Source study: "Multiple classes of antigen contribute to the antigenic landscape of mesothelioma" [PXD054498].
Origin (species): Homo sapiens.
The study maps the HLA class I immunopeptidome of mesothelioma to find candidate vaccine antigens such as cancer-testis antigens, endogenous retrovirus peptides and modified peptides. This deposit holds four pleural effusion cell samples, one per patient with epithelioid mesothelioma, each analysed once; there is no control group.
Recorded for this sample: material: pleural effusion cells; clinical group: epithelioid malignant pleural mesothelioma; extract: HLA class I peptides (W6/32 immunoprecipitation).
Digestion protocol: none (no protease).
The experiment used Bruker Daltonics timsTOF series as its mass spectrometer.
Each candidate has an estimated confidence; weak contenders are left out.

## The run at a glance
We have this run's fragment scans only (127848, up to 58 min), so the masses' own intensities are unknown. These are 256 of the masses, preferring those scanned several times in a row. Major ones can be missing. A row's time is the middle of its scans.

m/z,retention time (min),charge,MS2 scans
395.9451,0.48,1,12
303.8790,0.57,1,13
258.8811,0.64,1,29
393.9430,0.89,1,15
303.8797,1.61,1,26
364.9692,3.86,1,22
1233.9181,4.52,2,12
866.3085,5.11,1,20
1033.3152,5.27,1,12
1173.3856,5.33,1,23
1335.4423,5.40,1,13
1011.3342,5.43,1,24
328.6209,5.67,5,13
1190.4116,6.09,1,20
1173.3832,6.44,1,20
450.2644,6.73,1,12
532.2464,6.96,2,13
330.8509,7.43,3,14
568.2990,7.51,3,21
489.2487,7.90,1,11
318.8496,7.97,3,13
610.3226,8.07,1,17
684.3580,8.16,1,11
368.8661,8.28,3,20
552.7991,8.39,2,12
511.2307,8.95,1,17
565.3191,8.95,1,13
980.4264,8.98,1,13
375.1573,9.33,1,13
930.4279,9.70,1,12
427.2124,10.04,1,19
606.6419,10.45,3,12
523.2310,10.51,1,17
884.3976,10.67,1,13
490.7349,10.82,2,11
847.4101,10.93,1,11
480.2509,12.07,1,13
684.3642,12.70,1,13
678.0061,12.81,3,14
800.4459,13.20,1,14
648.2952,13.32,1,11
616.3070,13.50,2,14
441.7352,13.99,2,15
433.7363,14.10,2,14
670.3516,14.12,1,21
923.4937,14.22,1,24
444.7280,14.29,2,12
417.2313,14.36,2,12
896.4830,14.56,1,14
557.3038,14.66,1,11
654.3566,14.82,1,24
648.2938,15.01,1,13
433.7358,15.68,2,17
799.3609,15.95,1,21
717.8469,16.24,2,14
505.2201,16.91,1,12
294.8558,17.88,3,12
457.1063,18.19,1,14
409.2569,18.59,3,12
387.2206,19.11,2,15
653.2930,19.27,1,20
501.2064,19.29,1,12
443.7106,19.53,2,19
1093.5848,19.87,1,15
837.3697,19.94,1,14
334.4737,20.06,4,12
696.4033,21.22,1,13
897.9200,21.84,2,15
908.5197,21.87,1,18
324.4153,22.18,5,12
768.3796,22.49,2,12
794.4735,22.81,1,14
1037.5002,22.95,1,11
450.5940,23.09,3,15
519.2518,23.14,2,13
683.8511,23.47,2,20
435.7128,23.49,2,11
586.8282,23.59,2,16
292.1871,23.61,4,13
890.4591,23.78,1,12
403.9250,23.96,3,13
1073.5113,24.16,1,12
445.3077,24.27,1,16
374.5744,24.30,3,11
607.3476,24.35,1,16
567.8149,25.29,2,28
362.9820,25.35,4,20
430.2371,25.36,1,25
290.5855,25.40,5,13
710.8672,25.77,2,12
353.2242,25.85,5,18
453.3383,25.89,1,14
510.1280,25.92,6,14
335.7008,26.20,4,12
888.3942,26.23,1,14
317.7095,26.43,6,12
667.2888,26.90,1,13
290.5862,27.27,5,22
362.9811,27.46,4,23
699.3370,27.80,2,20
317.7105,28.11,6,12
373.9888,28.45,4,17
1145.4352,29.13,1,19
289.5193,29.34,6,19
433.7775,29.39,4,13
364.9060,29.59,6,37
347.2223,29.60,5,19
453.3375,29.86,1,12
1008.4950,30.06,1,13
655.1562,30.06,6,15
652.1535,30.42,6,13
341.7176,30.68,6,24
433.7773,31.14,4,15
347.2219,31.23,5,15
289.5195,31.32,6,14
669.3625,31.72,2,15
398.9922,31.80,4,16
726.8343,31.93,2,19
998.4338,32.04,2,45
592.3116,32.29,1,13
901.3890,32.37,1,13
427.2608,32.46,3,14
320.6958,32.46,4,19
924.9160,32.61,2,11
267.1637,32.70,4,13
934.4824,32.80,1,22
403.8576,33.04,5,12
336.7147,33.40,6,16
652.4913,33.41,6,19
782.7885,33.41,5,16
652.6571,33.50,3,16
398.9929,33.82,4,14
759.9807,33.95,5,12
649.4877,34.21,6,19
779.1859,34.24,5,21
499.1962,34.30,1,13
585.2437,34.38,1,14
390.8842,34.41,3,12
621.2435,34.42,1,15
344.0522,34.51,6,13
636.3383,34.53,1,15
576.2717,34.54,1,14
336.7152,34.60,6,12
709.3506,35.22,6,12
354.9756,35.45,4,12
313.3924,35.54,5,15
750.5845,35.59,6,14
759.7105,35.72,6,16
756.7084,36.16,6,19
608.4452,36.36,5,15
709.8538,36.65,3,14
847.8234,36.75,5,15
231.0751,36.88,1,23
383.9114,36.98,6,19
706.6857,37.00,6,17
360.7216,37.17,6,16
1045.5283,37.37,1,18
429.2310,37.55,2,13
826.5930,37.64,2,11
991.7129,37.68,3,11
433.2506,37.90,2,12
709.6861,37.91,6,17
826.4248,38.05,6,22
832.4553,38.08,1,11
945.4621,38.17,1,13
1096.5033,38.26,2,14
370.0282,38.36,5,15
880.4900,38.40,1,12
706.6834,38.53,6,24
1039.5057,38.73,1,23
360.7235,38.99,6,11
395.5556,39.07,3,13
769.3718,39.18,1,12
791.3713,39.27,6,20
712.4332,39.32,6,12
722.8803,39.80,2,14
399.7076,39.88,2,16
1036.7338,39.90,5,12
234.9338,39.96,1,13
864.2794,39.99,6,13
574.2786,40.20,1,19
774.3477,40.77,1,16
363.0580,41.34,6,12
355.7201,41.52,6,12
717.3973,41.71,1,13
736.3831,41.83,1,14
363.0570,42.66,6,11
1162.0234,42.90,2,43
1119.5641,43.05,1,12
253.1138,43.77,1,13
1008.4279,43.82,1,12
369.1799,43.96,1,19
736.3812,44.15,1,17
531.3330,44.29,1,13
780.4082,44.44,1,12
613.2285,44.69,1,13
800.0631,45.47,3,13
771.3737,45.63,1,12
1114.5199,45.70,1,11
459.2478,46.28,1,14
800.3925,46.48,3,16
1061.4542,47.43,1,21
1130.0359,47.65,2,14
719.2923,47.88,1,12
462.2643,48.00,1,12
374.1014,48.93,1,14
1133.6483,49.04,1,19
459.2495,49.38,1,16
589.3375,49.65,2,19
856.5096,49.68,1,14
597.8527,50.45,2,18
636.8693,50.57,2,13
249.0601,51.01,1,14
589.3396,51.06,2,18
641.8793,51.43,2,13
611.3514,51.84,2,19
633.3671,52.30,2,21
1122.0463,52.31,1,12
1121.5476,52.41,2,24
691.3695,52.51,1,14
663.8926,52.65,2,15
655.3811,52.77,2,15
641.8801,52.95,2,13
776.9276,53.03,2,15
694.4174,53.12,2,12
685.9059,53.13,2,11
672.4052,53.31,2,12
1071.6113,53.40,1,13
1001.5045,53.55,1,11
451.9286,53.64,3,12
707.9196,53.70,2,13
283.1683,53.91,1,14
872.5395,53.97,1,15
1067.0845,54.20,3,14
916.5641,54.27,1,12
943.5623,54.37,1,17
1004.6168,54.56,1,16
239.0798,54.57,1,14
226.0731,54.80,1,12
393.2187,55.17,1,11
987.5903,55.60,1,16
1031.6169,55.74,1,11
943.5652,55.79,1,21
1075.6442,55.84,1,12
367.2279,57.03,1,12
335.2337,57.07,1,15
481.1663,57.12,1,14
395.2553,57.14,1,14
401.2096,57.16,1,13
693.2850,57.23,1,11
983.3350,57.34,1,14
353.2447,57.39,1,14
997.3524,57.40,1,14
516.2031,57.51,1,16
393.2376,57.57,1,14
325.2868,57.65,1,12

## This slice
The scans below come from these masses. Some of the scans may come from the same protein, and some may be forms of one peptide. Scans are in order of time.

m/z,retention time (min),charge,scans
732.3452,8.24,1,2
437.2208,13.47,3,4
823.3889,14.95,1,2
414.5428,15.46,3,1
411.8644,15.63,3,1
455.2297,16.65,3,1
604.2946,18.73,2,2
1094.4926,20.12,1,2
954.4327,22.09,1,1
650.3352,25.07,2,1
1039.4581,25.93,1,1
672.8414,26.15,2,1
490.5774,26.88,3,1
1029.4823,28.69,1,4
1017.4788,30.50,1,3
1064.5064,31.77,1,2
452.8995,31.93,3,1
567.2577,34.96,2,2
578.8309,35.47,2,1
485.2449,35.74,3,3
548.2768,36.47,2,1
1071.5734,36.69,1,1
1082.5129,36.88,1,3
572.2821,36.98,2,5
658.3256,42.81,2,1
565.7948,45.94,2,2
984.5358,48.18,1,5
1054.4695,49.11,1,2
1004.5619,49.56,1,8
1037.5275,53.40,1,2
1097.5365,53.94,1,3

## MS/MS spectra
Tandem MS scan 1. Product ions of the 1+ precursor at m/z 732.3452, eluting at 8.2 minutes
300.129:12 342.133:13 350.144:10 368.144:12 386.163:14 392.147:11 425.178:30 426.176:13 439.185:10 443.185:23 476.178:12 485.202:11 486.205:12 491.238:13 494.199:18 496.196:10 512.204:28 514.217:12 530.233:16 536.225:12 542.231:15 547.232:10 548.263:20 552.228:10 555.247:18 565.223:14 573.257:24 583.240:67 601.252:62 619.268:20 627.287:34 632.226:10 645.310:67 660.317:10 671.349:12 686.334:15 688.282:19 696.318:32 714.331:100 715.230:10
Assignment: SPGGSGSAL
How sure: high, 95%
From: DENN domain-containing protein 4B (DENND4B, O75064)
Peak annotations:
| m/z | ion |
|---|---|
| 714.331 | precursor-H2O |
| 645.310 | y8 |
| 583.240 | b8-H2O |
| 601.252 | b8 |
| 425.178 | b6-H2O |
| 512.204 | b7-H2O |
| 573.257 | a8 |
| 443.185 | b6 |
| 548.263 | y7 |
| 386.163 | b5 |
| 491.238 | y6 |
| 426.176 | b6-H2O 13C |

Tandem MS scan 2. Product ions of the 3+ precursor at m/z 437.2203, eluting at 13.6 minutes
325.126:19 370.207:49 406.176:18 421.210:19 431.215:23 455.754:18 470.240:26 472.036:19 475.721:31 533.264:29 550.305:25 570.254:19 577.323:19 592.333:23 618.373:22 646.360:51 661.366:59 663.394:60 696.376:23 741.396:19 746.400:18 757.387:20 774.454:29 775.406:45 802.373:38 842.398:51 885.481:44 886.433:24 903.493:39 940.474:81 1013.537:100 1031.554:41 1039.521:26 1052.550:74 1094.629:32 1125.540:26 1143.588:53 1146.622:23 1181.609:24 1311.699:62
Assignment: QEINRVYKEM
How sure: very high, 99%
From: Annexin A2 (ANXA2, P07355) (or a close relative)
Peak annotations:
| m/z | ion |
|---|---|
| 1013.537 | b8-H2O |
| 1052.550 | y8 |
| 1143.588 | b9-NH3 |
| 885.481 | b7-H2O |
| 1031.554 | b8 |
| 903.493 | b7 |
| 470.240 | y7(2+) |
| 1181.609 | y9 |
| 886.433 | b7-NH3 |
| 431.215 | precursor-H2O(3+) |
| 570.254 | y4 |
| 421.210 | int(YKE) |

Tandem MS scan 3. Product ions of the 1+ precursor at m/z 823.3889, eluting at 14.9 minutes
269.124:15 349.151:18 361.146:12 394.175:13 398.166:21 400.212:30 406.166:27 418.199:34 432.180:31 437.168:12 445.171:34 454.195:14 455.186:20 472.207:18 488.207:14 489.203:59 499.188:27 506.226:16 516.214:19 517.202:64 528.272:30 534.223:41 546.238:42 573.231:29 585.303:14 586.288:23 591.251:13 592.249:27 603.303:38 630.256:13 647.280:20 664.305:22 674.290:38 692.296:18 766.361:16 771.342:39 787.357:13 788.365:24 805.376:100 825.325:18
Assignment: GYGQGAGTL
How sure: very high, 99%
From: Cysteine and glycine-rich protein 1 (CSRP1, P21291) (or a close relative)
Peak annotations:
| m/z | ion |
|---|---|
| 805.376 | precursor-H2O |
| 517.202 | b6-NH3 |
| 534.223 | b6 |
| 603.303 | y7 |
| 674.290 | b8-H2O |
| 445.171 | b5-H2O |
| 528.272 | y6-H2O |
| 400.212 | y5-H2O |
| 573.231 | b7-H2O |
| 406.166 | b4 |
| 664.305 | a8 |
| 516.214 | b6-H2O |
| 692.296 | b8 |
| 349.151 | int(YGQ) |
| 506.226 | a6 |
| 766.361 | y8 |
| 591.251 | b7 |

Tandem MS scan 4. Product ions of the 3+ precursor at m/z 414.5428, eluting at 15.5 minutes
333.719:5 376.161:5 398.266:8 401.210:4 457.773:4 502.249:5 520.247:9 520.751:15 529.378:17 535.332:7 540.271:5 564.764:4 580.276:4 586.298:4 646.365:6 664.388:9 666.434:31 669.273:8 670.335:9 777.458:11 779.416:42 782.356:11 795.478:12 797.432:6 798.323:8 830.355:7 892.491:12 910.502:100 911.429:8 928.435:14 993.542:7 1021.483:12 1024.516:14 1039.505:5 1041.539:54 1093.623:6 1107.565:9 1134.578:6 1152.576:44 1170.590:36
Assignment: AEMDEHRLKL
How sure: very high, 99%
From: Serine/threonine-protein kinase TAO3 (TAOK3, Q9H2K8)
Peak annotations:
| m/z | ion |
|---|---|
| 910.502 | y7 |
| 1041.539 | y8 |
| 1152.576 | y9-H2O |
| 1170.590 | y9 |
| 666.434 | y5 |
| 529.378 | y4 |
| 1024.516 | y8-NH3 |
| 795.478 | y6 |
| 892.491 | y7-H2O |
| 777.458 | y6-H2O |
| 333.719 | y5(2+) |

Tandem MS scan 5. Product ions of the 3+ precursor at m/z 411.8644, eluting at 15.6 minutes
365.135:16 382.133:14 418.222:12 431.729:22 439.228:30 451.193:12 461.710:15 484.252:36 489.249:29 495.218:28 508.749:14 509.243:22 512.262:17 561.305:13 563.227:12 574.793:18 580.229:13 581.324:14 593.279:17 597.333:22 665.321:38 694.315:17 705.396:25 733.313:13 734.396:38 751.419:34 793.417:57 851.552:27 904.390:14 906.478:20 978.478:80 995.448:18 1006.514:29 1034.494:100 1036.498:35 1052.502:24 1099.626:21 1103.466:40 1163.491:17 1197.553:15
Assignment: not identified

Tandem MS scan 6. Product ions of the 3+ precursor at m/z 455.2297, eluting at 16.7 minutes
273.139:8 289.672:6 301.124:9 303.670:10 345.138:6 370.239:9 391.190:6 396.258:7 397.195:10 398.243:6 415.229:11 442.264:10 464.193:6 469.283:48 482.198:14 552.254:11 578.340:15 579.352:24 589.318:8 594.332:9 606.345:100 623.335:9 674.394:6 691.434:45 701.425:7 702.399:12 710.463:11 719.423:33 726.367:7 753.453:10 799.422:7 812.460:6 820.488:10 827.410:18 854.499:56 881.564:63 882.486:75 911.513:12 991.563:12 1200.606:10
Assignment: RQLAHIYHYY
How sure: very high, 99%
From: Structural maintenance of chromosomes flexible hinge domain-containing protein 1 (SMCHD1, A6NHR9)
Peak annotations:
| m/z | ion |
|---|---|
| 606.345 | b5 |
| 882.486 | b7 |
| 854.499 | a7 |
| 469.283 | b4 |
| 691.434 | a6 |
| 719.423 | b6 |
| 578.340 | a5 |
| 482.198 | y3 |
| 702.399 | b6-NH3 |
| 303.670 | b5(2+) |
| 301.124 | int(YH) |
| 589.318 | b5-NH3 |
| 701.425 | b6-H2O |
| 345.138 | y2 |
| 398.243 | b3 |
| 464.193 | y3-H2O |

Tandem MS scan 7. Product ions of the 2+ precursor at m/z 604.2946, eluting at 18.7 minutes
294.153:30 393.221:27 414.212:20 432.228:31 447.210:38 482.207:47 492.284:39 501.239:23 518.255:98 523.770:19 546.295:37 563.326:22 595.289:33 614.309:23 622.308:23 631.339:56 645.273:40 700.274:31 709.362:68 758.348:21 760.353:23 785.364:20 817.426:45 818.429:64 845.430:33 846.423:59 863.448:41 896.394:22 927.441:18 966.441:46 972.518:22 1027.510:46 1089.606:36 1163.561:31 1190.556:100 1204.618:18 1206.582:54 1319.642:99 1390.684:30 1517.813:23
Assignment: QLAHIYHYY
How sure: very high, 99%
From: Structural maintenance of chromosomes flexible hinge domain-containing protein 1 (SMCHD1, A6NHR9)
Peak annotations:
| m/z | ion |
|---|---|
| 709.362 | b6-NH3 |
| 846.423 | b7-NH3 |
| 482.207 | y3 |
| 966.441 | y7 |
| 863.448 | b7 |
| 645.273 | y4 |
| 546.295 | b5-NH3 |
| 595.289 | precursor-H2O(2+) |
| 845.430 | b7-H2O |
| 432.228 | b7(2+) |
| 563.326 | b5 |
| 758.348 | y5 |
| 414.212 | int(HIY) |

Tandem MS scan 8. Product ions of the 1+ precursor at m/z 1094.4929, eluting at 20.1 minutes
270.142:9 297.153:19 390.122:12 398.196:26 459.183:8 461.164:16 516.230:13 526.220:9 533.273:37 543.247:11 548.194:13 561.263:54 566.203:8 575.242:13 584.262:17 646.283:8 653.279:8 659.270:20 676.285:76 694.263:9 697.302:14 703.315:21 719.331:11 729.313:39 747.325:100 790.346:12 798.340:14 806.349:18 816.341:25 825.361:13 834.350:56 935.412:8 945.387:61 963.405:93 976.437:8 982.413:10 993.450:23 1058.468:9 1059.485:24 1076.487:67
Assignment: TPAQYDASEL
How sure: very high, 99%
From: Annexin A2 (ANXA2, P07355) (or a close relative)
Peak annotations:
| m/z | ion |
|---|---|
| 747.325 | b7 |
| 963.405 | b9 |
| 676.285 | b6 |
| 1076.487 | precursor-H2O |
| 945.387 | b9-H2O |
| 834.350 | b8 |
| 561.263 | b5 |
| 729.313 | b7-H2O |
| 533.273 | a5 |
| 398.196 | b4 |
| 816.341 | b8-H2O |
| 993.450 | y9 |
| 659.270 | b6-NH3 |
| 297.153 | int(PAQ) |
| 697.302 | y6 |
| 516.230 | y5-H2O |
| 575.242 | int(PAQYD) |
| 825.361 | y7 |
| 543.247 | b5-H2O |
| 719.331 | a7 |
| 270.142 | b3 |
| 976.437 | y9-NH3 |
| 646.283 | int(PAQYDA) |
| 935.412 | a9 |

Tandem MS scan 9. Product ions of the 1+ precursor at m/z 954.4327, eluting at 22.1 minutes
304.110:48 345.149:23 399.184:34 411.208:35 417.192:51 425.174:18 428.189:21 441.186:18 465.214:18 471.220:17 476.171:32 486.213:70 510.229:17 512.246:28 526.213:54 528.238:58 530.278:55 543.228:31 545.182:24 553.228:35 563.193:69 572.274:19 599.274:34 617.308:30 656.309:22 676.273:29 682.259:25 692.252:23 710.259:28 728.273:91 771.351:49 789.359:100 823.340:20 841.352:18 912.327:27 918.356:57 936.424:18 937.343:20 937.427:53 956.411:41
Assignment: IISDTSGDF
How sure: very high, 99%
From: Annexin A2 (ANXA2, P07355) (or a close relative)
Peak annotations:
| m/z | ion |
|---|---|
| 789.359 | b8 |
| 728.273 | y7 |
| 530.278 | b5 |
| 526.213 | y5 |
| 937.427 | precursor-NH3 |
| 417.192 | int(ISDT) |
| 771.351 | b8-H2O |
| 304.110 | int(SDT) |
| 617.308 | b6 |
| 710.259 | y7-H2O |
| 656.309 | b7-H2O |
| 823.340 | y8-H2O |
| 936.424 | precursor-H2O |
| 425.174 | y4 |
| 841.352 | y8 |

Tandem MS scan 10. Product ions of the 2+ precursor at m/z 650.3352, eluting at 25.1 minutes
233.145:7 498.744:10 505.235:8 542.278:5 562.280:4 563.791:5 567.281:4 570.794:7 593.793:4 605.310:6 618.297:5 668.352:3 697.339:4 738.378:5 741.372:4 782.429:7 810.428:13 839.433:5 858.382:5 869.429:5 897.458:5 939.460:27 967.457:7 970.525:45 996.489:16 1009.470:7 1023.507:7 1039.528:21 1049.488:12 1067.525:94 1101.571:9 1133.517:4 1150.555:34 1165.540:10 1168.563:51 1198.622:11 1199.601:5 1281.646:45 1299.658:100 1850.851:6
Assignment: TPMPRNIEGATL
How sure: very high, 99%
From: Metal regulatory transcription factor 1 (MTF1, Q14872)
Peak annotations:
| m/z | ion |
|---|---|
| 1299.658 | precursor |
| 1067.525 | b10 |
| 1168.563 | b11 |
| 970.525 | y9 |
| 1150.555 | b11-H2O |
| 939.460 | b8 |
| 1039.528 | a10 |
| 996.489 | b9 |
| 810.428 | b7 |
| 1049.488 | b10-H2O |
| 1198.622 | y11 |
| 498.744 | b9(2+) |
| 1101.571 | y10 |
| 233.145 | y2 |
| 782.429 | a7 |
| 542.278 | y10-H2O(2+) |
| 697.339 | b6 |

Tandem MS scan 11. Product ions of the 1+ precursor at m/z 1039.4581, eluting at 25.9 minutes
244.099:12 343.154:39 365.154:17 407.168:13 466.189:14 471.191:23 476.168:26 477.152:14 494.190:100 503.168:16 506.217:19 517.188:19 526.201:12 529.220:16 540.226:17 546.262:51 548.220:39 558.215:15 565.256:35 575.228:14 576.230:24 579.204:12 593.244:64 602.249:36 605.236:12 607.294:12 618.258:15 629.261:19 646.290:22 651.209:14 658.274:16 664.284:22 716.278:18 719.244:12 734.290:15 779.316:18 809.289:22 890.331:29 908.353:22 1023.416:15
Assignment: SYNEVADEL
How sure: very high, 99%
From: Transcription factor Dp-1 (TFDP1, Q14186) (or a close relative)
Peak annotations:
| m/z | ion |
|---|---|
| 494.190 | b4 |
| 593.244 | b5 |
| 546.262 | y5 |
| 343.154 | int(NEV) |
| 565.256 | a5 |
| 890.331 | b8-H2O |
| 476.168 | b4-H2O |
| 576.230 | b5-NH3 |
| 646.290 | b6-H2O |
| 664.284 | b6 |
| 908.353 | b8 |
| 506.217 | int(YNEV) |
| 779.316 | b7 |
| 365.154 | b3 |
| 477.152 | b4-NH3 |
| 466.189 | a4 |
| 575.228 | b5-H2O |

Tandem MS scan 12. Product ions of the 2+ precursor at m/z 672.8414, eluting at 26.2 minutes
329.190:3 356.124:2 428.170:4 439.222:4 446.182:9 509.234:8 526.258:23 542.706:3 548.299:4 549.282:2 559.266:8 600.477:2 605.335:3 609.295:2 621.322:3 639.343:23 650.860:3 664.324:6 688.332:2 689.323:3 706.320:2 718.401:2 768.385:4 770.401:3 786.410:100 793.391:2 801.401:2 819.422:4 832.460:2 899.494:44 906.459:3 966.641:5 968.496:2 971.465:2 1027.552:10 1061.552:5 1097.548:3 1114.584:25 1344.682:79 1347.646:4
Assignment: TESQIFISRTY
How sure: very high, 99%
From: Rab GDP dissociation inhibitor beta (GDI2, P50395)
Peak annotations:
| m/z | ion |
|---|---|
| 786.410 | y6 |
| 1344.682 | precursor |
| 899.494 | y7 |
| 1114.584 | y9 |
| 526.258 | y4 |
| 639.343 | y5 |
| 1027.552 | y8 |
| 446.182 | b4 |
| 559.266 | b5 |
| 509.234 | y4-NH3 |
| 664.324 | precursor-NH3(2+) |
| 428.170 | b4-H2O |
| 819.422 | b7 |
| 439.222 | y3 |
| 906.459 | b8 |
| 1097.548 | y9-NH3 |
| 801.401 | b7-H2O |
| 688.332 | b6-H2O |
| 549.282 | y9-NH3(2+) |

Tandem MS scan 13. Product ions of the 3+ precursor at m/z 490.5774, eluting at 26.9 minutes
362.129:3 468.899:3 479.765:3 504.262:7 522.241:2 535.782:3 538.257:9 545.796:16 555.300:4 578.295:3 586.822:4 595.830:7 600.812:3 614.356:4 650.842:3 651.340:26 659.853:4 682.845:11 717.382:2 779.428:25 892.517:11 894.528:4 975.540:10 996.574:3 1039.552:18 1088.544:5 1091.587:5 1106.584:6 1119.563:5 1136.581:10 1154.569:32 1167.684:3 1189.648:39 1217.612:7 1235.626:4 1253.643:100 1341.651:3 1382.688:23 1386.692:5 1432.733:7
Assignment: SEVDM[Oxidation]LKIRSEF
How sure: very high, 99%
From: Annexin A2 (ANXA2, P07355) (or a close relative)
Peak annotations:
| m/z | ion |
|---|---|
| 1253.643 | y10 |
| 1189.648 | y10-CH4SO |
| 1154.569 | y9 |
| 651.340 | y5 |
| 779.428 | y6 |
| 1382.688 | y11 |
| 1039.552 | y8 |
| 892.517 | y7 |
| 682.845 | y11-H2O(2+) |
| 975.540 | y8-CH4SO |
| 538.257 | y4 |
| 1235.626 | y10-H2O |
| 535.782 | b9-H2O(2+) |
| 362.129 | int(VDM[Oxidation]) |

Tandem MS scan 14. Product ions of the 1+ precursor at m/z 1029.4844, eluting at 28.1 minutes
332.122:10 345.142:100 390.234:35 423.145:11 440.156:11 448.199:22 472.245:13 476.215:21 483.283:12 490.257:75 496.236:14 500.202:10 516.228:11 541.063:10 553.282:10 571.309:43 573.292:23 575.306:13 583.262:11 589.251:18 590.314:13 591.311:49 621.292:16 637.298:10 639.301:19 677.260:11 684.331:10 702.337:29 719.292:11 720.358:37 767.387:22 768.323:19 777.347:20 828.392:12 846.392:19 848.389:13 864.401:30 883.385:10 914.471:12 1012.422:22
Assignment: DFKVTEGSF
How sure: very high, 99%
From: Rab GDP dissociation inhibitor beta (GDI2, P50395)
Peak annotations:
| m/z | ion |
|---|---|
| 490.257 | b4 |
| 591.311 | b5 |
| 720.358 | b6 |
| 864.401 | b8 |
| 702.337 | b6-H2O |
| 573.292 | b5-H2O |
| 1012.422 | precursor-NH3 |
| 767.387 | y7 |
| 777.347 | b7 |
| 846.392 | b8-H2O |
| 639.301 | y6 |
| 621.292 | y6-H2O |
| 472.245 | b4-H2O |
| 914.471 | y8 |

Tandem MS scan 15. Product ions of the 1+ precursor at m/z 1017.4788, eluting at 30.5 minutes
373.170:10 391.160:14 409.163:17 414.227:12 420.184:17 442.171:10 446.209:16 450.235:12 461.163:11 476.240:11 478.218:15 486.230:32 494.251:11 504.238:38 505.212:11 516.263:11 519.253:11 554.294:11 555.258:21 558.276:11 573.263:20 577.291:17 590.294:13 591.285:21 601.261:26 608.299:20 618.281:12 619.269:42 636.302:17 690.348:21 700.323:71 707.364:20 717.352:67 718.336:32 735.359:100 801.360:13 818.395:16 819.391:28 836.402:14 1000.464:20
Assignment: GTYSLNVTY
How sure: high, 90%
Peak annotations:
| m/z | ion |
|---|---|
| 735.359 | b7 |
| 717.352 | b7-H2O |
| 619.269 | b6-NH3 |
| 504.238 | b5-H2O |
| 718.336 | b7-NH3 |
| 819.391 | b8-NH3 |
| 608.299 | a6 |
| 1000.464 | precursor-NH3 |
| 707.364 | a7 |
| 409.163 | b4 |
| 636.302 | b6 |
| 818.395 | b8-H2O |
| 478.218 | y4-H2O |
| 836.402 | b8 |
| 391.160 | b4-H2O |
| 618.281 | b6-H2O |

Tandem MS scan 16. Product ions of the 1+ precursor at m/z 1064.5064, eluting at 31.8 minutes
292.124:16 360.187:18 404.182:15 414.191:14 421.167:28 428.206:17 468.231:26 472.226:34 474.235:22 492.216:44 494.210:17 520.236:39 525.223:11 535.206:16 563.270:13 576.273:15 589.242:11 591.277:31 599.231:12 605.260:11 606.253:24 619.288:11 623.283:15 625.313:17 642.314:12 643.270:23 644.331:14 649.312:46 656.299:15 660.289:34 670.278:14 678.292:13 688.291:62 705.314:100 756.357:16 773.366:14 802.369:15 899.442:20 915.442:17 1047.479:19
Assignment: YQEVANPLM
How sure: very high, 99%
From: Inter-alpha-trypsin inhibitor heavy chain H4 (ITIH4, Q3T052, Bos taurus), a common contaminant
Peak annotations:
| m/z | ion |
|---|---|
| 705.314 | b6 |
| 688.291 | b6-NH3 |
| 520.236 | b4 |
| 591.277 | b5 |
| 421.167 | b3 |
| 474.235 | y4 |
| 1047.479 | precursor-NH3 |
| 360.187 | y3 |
| 915.442 | b8 |
| 428.206 | int(QEVA) |
| 756.357 | y7-NH3 |
| 292.124 | b2 |
| 802.369 | b7 |
| 414.191 | int(EVAN) |
| 644.331 | y6 |
| 773.366 | y7 |
| 563.270 | a5 |

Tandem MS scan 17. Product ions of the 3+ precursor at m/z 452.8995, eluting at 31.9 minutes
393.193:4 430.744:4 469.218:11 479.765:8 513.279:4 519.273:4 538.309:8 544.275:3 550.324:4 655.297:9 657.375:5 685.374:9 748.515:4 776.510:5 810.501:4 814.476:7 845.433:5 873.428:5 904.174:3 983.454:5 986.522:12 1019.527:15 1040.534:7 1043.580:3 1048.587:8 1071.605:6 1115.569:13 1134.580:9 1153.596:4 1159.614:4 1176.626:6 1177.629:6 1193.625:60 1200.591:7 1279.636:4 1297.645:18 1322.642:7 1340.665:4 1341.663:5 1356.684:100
Assignment: RLREFWMRY
How sure: very high, 99%
From: Nardilysin (NRDC, O43847)
Peak annotations:
| m/z | ion |
|---|---|
| 1356.684 | precursor |
| 1019.527 | b7 |
| 469.218 | y3 |
| 655.297 | y4 |
| 685.374 | b5-NH3 |
| 538.309 | b4-NH3 |
| 1200.591 | y8 |

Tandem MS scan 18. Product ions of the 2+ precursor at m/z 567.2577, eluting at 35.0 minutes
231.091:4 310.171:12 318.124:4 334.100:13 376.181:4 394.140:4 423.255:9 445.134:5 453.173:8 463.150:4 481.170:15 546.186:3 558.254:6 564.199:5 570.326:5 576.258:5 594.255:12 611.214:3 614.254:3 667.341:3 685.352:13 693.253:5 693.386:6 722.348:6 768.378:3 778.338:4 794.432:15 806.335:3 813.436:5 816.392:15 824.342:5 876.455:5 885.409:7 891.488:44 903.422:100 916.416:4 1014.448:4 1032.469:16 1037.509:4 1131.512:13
Assignment: TESMDFLKY
How sure: very high, 99%
From: Nardilysin (NRDC, O43847)
Peak annotations:
| m/z | ion |
|---|---|
| 903.422 | y7 |
| 1032.469 | y8 |
| 481.170 | int(SMDF) |
| 816.392 | y6 |
| 685.352 | y5 |
| 334.100 | int(SMD) |
| 310.171 | y2 |
| 423.255 | y3 |
| 885.409 | y7-H2O |
| 558.254 | precursor-H2O(2+) |
| 570.326 | y4 |
| 693.253 | b6-H2O |
| 824.342 | b7 |
| 564.199 | b5 |
| 394.140 | int(MDF) |
| 231.091 | b2 |
| 1014.448 | y8-H2O |
| 463.150 | int(ESMD) |
| 376.181 | int(DFL) |
| 318.124 | b3 |
| 667.341 | y5-H2O |
| 806.335 | b7-H2O |
| 546.186 | b5-H2O |

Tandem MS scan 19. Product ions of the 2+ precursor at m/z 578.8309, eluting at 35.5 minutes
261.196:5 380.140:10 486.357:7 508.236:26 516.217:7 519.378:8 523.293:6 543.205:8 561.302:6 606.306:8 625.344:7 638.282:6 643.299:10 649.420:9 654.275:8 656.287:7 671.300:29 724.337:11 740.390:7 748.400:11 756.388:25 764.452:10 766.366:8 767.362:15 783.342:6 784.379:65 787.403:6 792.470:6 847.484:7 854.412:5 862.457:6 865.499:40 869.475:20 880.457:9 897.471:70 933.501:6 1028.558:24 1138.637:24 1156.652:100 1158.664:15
Assignment: KYTDYILKI
How sure: very high, 99%
From: Phosphatidylinositol phosphatase PTPRQ (PTPRQ, Q9UMZ3)
Peak annotations:
| m/z | ion |
|---|---|
| 1156.652 | precursor |
| 897.471 | b7 |
| 784.379 | b6 |
| 865.499 | y7 |
| 671.300 | b5 |
| 508.236 | b4 |
| 756.388 | a6 |
| 1028.558 | y8 |
| 869.475 | a7 |
| 767.362 | b6-NH3 |
| 380.140 | int(YTD) |
| 643.299 | a5 |
| 764.452 | y6 |
| 649.420 | y5 |
| 880.457 | b7-NH3 |
| 543.205 | int(YTDY) |
| 654.275 | b5-NH3 |
| 766.366 | b6-H2O |
| 486.357 | y4 |
| 847.484 | y7-H2O |

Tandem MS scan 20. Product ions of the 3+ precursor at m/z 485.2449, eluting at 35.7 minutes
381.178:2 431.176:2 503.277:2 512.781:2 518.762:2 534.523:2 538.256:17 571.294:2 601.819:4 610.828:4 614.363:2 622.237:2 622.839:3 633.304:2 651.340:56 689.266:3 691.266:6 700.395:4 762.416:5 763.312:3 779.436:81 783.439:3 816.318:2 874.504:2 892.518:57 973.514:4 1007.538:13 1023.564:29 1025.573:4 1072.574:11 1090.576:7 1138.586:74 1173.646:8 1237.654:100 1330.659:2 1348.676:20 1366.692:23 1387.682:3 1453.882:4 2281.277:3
Compared with scan 13, this peptide measures about 16.00 Da lighter. Shared peaks include scan 13's y4, y5, y6 and y7. Shifted by that mass: that scan's y8 to 1023.564, y9 to 1138.586, y10 to 1237.654, y11 to 1366.692.
Assignment: SEVDMLKIRSEF
How sure: very high, 99%
From: Annexin A2 (ANXA2, P07355) (or a close relative)
Peak annotations:
| m/z | ion |
|---|---|
| 1237.654 | y10 |
| 779.436 | y6 |
| 1138.586 | y9 |
| 892.518 | y7 |
| 651.340 | y5 |
| 1023.564 | y8 |
| 1366.692 | y11 |
| 1348.676 | y11-H2O |
| 538.256 | y4 |
| 1072.574 | b9 |
| 762.416 | y6-NH3 |
| 431.176 | b4 |
| 503.277 | y8-H2O(2+) |
| 874.504 | y7-H2O |

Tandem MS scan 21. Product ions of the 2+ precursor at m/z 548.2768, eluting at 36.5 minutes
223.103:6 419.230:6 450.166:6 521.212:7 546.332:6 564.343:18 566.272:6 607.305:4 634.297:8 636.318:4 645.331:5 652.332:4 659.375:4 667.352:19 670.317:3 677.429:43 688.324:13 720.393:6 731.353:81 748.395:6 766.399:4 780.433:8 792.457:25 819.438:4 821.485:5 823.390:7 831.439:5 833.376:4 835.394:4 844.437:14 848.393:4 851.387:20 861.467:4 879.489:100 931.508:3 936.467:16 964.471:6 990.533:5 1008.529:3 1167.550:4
Assignment: SESDIRYLL
How sure: high, 90%
From: Protein fem-1 homolog B (FEM1B, Q9UK73)
Peak annotations:
| m/z | ion |
|---|---|
| 879.489 | y7 |
| 677.429 | y5 |
| 792.457 | y6 |
| 851.387 | b7 |
| 564.343 | y4 |
| 936.467 | a8 |
| 688.324 | b6 |
| 823.390 | a7 |
| 964.471 | b8 |
| 546.332 | y4-H2O |
| 990.533 | y8-H2O |
| 861.467 | y7-H2O |
| 833.376 | b7-H2O |
| 670.317 | b6-H2O |
| 1008.529 | y8 |

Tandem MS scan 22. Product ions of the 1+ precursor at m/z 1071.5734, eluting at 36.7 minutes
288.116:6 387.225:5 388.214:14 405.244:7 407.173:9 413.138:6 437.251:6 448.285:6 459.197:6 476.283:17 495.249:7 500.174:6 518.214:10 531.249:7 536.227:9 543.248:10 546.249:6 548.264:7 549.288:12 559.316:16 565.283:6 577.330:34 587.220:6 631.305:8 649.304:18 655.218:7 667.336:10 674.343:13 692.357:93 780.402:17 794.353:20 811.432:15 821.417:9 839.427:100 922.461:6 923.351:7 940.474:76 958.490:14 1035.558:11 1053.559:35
Assignment: KYIATDFTL
How sure: very high, 99%
From: Nardilysin (NRDC, O43847)
Peak annotations:
| m/z | ion |
|---|---|
| 839.427 | b7 |
| 692.357 | b6 |
| 940.474 | b8 |
| 1053.559 | precursor-H2O |
| 577.330 | b5 |
| 649.304 | y6-H2O |
| 476.283 | b4 |
| 780.402 | y7 |
| 559.316 | b5-H2O |
| 811.432 | a7 |
| 674.343 | b6-H2O |
| 667.336 | y6 |
| 821.417 | b7-H2O |
| 405.244 | b3 |
| 495.249 | y4 |
| 448.285 | a4 |
| 288.116 | int(ATD) |
| 922.461 | b8-H2O |

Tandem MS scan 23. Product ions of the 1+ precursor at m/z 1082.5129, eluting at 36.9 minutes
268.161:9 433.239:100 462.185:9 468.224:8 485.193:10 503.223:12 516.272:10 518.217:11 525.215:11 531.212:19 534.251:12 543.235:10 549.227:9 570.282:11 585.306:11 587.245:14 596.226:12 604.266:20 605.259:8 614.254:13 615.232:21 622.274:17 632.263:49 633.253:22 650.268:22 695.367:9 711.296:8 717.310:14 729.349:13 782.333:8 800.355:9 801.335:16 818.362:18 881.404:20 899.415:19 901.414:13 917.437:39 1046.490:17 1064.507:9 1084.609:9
Assignment: AEFNSTPAVF
How sure: very high, 99%
From: Nardilysin (NRDC, O43847)
Peak annotations:
| m/z | ion |
|---|---|
| 433.239 | y4 |
| 632.263 | b6-H2O |
| 917.437 | b9 |
| 650.268 | b6 |
| 633.253 | b6-NH3 |
| 531.212 | b5-H2O |
| 899.415 | b9-H2O |
| 818.362 | b8 |
| 622.274 | a6 |
| 801.335 | b8-NH3 |
| 516.272 | y5-H2O |
| 268.161 | int(PAV) |
| 462.185 | b4 |
| 1064.507 | precursor-H2O |
| 800.355 | b8-H2O |
| 549.227 | b5 |

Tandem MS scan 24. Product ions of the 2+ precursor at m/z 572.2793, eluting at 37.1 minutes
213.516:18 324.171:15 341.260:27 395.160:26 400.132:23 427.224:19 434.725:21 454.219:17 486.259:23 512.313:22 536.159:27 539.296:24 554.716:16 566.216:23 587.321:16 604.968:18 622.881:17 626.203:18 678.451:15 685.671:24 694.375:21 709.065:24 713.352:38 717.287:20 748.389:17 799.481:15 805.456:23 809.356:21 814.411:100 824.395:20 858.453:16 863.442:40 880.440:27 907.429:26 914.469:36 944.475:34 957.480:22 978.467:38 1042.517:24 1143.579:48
Assignment: TEVTRYLDF
How sure: very high, 99%
From: Rab GDP dissociation inhibitor beta (GDI2, P50395) (or a close relative)
Peak annotations:
| m/z | ion |
|---|---|
| 814.411 | y6 |
| 863.442 | b7 |
| 978.467 | b8 |
| 713.352 | y5 |
| 1042.517 | y8 |
| 486.259 | int(EVTR) |
| 587.321 | b5 |

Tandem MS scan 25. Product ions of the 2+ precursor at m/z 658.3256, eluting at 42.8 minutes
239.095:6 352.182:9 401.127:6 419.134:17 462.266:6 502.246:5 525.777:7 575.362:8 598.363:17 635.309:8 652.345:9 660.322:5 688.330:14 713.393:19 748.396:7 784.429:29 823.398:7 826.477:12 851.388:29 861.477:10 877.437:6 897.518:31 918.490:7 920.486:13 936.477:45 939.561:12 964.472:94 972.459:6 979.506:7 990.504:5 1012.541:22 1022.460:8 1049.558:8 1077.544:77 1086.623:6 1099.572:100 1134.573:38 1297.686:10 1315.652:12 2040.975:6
Compared with scan 21, this peptide measures about 220.10 Da heavier. Shared peaks include that scan's b6, b7 and b8. Moved by the same mass: that scan's y4 to 784.429 (y6 here), y5 to 897.518 (y7 here), y6 to 1012.541 (y8 here), y7 to 1099.572 (y9 here).
Assignment: SESDIRYLLGY
How sure: very high, 99%
From: Protein fem-1 homolog B (FEM1B, Q9UK73)
Peak annotations:
| m/z | ion |
|---|---|
| 1099.572 | y9 |
| 964.472 | b8 |
| 1077.544 | b9 |
| 936.477 | a8 |
| 1134.573 | b10 |
| 897.518 | y7 |
| 851.388 | b7 |
| 784.429 | y6 |
| 1012.541 | y8 |
| 419.134 | b4 |
| 688.330 | b6 |
| 1315.652 | precursor |
| 352.182 | y3 |
| 1049.558 | a9 |
| 823.398 | a7 |
| 239.095 | y2 |
| 401.127 | b4-H2O |
| 660.322 | a6 |

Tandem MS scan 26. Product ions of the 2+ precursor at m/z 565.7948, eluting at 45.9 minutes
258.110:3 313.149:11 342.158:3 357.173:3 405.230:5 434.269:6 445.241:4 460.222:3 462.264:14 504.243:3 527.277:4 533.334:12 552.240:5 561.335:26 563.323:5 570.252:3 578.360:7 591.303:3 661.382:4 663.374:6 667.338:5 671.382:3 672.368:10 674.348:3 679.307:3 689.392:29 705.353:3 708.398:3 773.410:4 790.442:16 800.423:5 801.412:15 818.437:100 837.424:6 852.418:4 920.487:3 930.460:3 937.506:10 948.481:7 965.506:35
Assignment: KYGIVQEFF
How sure: very high, 99%
From: Microtubule cross-linking factor 2 (MTCL2, O94964)
Peak annotations:
| m/z | ion |
|---|---|
| 818.437 | b7 |
| 965.506 | b8 |
| 689.392 | b6 |
| 561.335 | b5 |
| 790.442 | a7 |
| 801.412 | b7-NH3 |
| 462.264 | b4 |
| 533.334 | a5 |
| 313.149 | y2 |
| 937.506 | a8 |
| 672.368 | b6-NH3 |
| 948.481 | b8-NH3 |
| 434.269 | a4 |
| 552.240 | y4-H2O |
| 800.423 | b7-H2O |
| 445.241 | b4-NH3 |
| 570.252 | y4 |
| 258.110 | int(QE) |
| 504.243 | int(VQEF) |
| 357.173 | int(VQE) |
| 671.382 | b6-H2O |

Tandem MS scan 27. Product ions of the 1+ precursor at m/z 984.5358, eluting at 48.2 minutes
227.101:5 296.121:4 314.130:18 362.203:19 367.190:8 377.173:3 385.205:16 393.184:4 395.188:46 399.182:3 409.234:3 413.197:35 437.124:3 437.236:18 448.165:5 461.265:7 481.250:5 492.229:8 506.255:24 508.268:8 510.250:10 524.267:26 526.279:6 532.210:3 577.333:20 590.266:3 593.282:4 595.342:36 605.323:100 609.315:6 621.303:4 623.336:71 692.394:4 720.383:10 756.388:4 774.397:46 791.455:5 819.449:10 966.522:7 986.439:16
Assignment: PLPESVPVF
How sure: very high, 99%
From: DENN domain-containing protein 4B (DENND4B, O75064)
Peak annotations:
| m/z | ion |
|---|---|
| 605.323 | b6-H2O |
| 623.336 | b6 |
| 774.397 | y7 |
| 595.342 | a6 |
| 413.197 | int(PESV) |
| 524.267 | b5 |
| 506.255 | b5-H2O |
| 362.203 | y3 |
| 314.130 | int(PES) |
| 437.236 | b4 |
| 510.250 | int(PESVP) |
| 819.449 | b8 |
| 720.383 | b7 |
| 461.265 | y4 |
| 966.522 | precursor-H2O |
| 609.315 | int(PESVPV) |
| 791.455 | a8 |
| 227.101 | int(PE) |
| 692.394 | a7 |
| 756.388 | y7-H2O |
| 296.121 | int(PES-H2O) |
| 409.234 | a4 |

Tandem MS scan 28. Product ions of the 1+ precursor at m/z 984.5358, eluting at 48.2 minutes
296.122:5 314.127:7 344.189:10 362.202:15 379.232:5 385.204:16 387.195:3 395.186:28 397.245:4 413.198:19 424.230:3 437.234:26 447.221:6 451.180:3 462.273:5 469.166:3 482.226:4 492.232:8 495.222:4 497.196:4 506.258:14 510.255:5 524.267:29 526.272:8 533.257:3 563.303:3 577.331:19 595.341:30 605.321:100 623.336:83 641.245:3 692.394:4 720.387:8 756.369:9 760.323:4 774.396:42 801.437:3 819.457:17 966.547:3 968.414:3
Same precursor as scan 27 and at about the same time. Recurring here: that scan's b4, b5, b6, b7, b8, y3 and y7.
Assignment: PLPESVPVF
How sure: very high, 99%
From: DENN domain-containing protein 4B (DENND4B, O75064)
Peak annotations:
| m/z | ion |
|---|---|
| 605.321 | b6-H2O |
| 623.336 | b6 |
| 774.396 | y7 |
| 595.341 | a6 |
| 524.267 | b5 |
| 437.234 | b4 |
| 413.198 | int(PESV) |
| 819.457 | b8 |
| 362.202 | y3 |
| 506.258 | b5-H2O |
| 344.189 | y3-H2O |
| 720.387 | b7 |
| 314.127 | int(PES) |
| 296.122 | int(PES-H2O) |
| 510.255 | int(PESVP) |
| 692.394 | a7 |
| 801.437 | b8-H2O |

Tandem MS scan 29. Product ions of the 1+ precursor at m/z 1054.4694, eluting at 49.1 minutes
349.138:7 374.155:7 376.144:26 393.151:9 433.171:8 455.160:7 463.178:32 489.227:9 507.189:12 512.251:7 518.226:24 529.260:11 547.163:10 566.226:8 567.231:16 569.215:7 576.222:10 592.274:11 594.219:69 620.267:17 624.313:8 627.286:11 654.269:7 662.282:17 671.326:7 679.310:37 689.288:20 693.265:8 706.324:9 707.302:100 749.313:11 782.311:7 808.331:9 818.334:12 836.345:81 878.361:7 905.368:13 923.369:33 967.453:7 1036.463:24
Assignment: SPYDMLESI
How sure: very high, 98%
From: Annexin A2 (ANXA2, P07355) (or a close relative)
Peak annotations:
| m/z | ion |
|---|---|
| 707.302 | b6 |
| 836.345 | b7 |
| 594.219 | b5 |
| 679.310 | a6 |
| 923.369 | b8 |
| 463.178 | b4 |
| 376.144 | int(PYD) |
| 1036.463 | precursor-H2O |
| 689.288 | b6-H2O |
| 620.267 | int(PYDML) |
| 905.368 | b8-H2O |
| 818.334 | b7-H2O |
| 507.189 | int(PYDM) |
| 749.313 | int(PYDMLE) |
| 566.226 | a5 |

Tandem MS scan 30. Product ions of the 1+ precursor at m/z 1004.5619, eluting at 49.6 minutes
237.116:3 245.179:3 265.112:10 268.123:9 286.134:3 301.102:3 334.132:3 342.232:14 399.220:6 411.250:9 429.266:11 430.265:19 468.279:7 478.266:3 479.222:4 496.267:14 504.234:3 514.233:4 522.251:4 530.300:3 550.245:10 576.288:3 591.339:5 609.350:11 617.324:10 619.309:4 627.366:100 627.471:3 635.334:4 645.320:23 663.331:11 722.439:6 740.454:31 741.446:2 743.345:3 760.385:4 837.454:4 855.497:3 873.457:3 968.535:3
Assignment: TYLPTSPLL
How sure: very high, 99%
From: Nardilysin (NRDC, O43847)
Peak annotations:
| m/z | ion |
|---|---|
| 627.366 | y6 |
| 740.454 | y7 |
| 645.320 | b6-H2O |
| 342.232 | y3 |
| 496.267 | int(PTSPL) |
| 429.266 | y4 |
| 609.350 | y6-H2O |
| 663.331 | b6 |
| 265.112 | b2 |
| 268.123 | int(PTS-H2O) |
| 411.250 | y4-H2O |
| 722.439 | y7-H2O |
| 399.220 | int(LPTS) |
| 760.385 | b7 |
| 635.334 | a6 |
| 245.179 | y2 |
| 237.116 | a2 |
| 576.288 | b5 |
| 873.457 | b8 |
| 286.134 | int(PTS) |
| 530.300 | y5 |
| 741.446 | y7 13C |

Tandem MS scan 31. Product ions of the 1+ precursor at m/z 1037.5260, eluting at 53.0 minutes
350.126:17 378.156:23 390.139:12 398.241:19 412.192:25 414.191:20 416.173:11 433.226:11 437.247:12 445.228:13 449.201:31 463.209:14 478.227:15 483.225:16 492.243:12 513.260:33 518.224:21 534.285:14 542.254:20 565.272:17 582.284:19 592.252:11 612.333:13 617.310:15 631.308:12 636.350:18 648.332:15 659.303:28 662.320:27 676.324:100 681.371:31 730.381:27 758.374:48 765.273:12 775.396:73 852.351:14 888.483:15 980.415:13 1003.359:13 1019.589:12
Assignment: VYDALNVLM
How sure: very high, 98%
From: Transcription factor Dp-1 (TFDP1, Q14186) (or a close relative)
Peak annotations:
| m/z | ion |
|---|---|
| 676.324 | b6 |
| 775.396 | b7 |
| 758.374 | b7-NH3 |
| 449.201 | b4 |
| 659.303 | b6-NH3 |
| 378.156 | b3 |
| 414.191 | int(DALN) |
| 398.241 | int(ALNV) |
| 888.483 | b8 |
| 648.332 | a6 |

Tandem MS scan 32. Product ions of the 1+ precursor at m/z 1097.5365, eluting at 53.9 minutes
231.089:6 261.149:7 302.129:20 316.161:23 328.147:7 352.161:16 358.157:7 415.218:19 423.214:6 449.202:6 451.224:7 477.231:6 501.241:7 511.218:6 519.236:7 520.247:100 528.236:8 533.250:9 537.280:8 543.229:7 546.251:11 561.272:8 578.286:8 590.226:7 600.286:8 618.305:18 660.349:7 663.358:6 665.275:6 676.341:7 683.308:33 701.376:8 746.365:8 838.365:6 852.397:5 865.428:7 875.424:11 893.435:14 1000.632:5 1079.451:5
Assignment: TEALYPAFW
How sure: high, 90%
From: E3 ubiquitin/ISG15 ligase TRIM25 (TRIM25, Q14258)
Peak annotations:
| m/z | ion |
|---|---|
| 520.247 | y4 |
| 683.308 | y5 |
| 316.161 | int(PAF) |
| 302.129 | b3 |
| 415.218 | b4 |
| 352.161 | y2 |
| 893.435 | b8 |
| 875.424 | b8-H2O |
| 746.365 | b7 |
| 578.286 | b5 |
| 865.428 | a8 |
| 423.214 | y3 |
| 231.089 | b2 |
| 477.231 | int(EALY) |

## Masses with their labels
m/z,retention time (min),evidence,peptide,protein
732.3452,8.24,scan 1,SPGGSGSAL,DENND4B
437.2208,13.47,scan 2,QEINRVYKEM,ANXA2 (or a close relative)
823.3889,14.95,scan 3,GYGQGAGTL,CSRP1 (or a close relative)
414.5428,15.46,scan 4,AEMDEHRLKL,TAOK3
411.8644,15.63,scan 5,unknown,-
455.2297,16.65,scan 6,RQLAHIYHYY,SMCHD1
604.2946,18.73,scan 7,QLAHIYHYY,SMCHD1
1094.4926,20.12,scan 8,TPAQYDASEL,ANXA2 (or a close relative)
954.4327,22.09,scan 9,IISDTSGDF,ANXA2 (or a close relative)
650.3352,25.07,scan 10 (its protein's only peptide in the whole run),TPMPRNIEGATL,MTF1 (rests on one peptide)
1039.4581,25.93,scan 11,SYNEVADEL,TFDP1 (or a close relative)
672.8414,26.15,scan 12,TESQIFISRTY,GDI2
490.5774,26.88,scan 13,SEVDM[Oxidation]LKIRSEF,ANXA2 (or a close relative)
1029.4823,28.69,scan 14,DFKVTEGSF,GDI2
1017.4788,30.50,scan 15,GTYSLNVTY,-
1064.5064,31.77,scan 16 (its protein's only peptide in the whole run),YQEVANPLM,"ITIH4 of Bos taurus, a contaminant (rests on one peptide)"
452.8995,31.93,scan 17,RLREFWMRY,NRDC
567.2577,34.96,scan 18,TESMDFLKY,NRDC
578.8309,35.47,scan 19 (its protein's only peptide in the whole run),KYTDYILKI,PTPRQ (rests on one peptide)
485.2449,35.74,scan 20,SEVDMLKIRSEF,ANXA2 (or a close relative)
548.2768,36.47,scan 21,SESDIRYLL,FEM1B
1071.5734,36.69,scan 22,KYIATDFTL,NRDC
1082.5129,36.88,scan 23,AEFNSTPAVF,NRDC
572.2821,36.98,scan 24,TEVTRYLDF,GDI2 (or a close relative)
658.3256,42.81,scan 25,SESDIRYLLGY,FEM1B
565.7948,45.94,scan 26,KYGIVQEFF,MTCL2
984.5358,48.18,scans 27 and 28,PLPESVPVF,DENND4B
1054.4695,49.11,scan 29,SPYDMLESI,ANXA2 (or a close relative)
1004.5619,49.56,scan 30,TYLPTSPLL,NRDC
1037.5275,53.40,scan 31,VYDALNVLM,TFDP1 (or a close relative)
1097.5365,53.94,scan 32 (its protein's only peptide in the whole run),TEALYPAFW,TRIM25 (rests on one peptide)

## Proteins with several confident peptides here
- Scans 1, 27 and 28: 2 peptides of DENN domain-containing protein 4B (DENND4B, O75064). These scans cover residues 228-236 and 1017-1025 of its 1496 residues.
- Scans 2, 8, 9, 13, 20 and 29: 5 peptides of Annexin A2 (ANXA2, P07355). These scans cover residues 105-114, 141-150, 159-167, 236-244 and 296-307 of its 339 residues. Each could also come from a close relative.
- Scans 6 and 7: 2 peptides of Structural maintenance of chromosomes flexible hinge domain-containing protein 1 (SMCHD1, A6NHR9). These scans cover residues 344-353 of its 2005 residues.
- Scans 11 and 31: 2 peptides of Transcription factor Dp-1 (TFDP1, Q14186). These scans cover residues 134-142 and 169-177 of its 410 residues. Each could also come from a close relative.
- Scans 12, 14 and 24: 3 peptides of Rab GDP dissociation inhibitor beta (GDI2, P50395). These scans cover residues 94-109 and 394-404 of its 445 residues. 1 of the peptides could also come from a close relative.
- Scans 17, 18, 22, 23 and 30: 5 peptides of Nardilysin (NRDC, O43847). These scans cover residues 365-373, 661-669, 782-791, 868-876 and 1116-1124 of its 1151 residues.
- Scans 21 and 25: 2 peptides of Protein fem-1 homolog B (FEM1B, Q9UK73). These scans cover residues 28-38 of its 627 residues.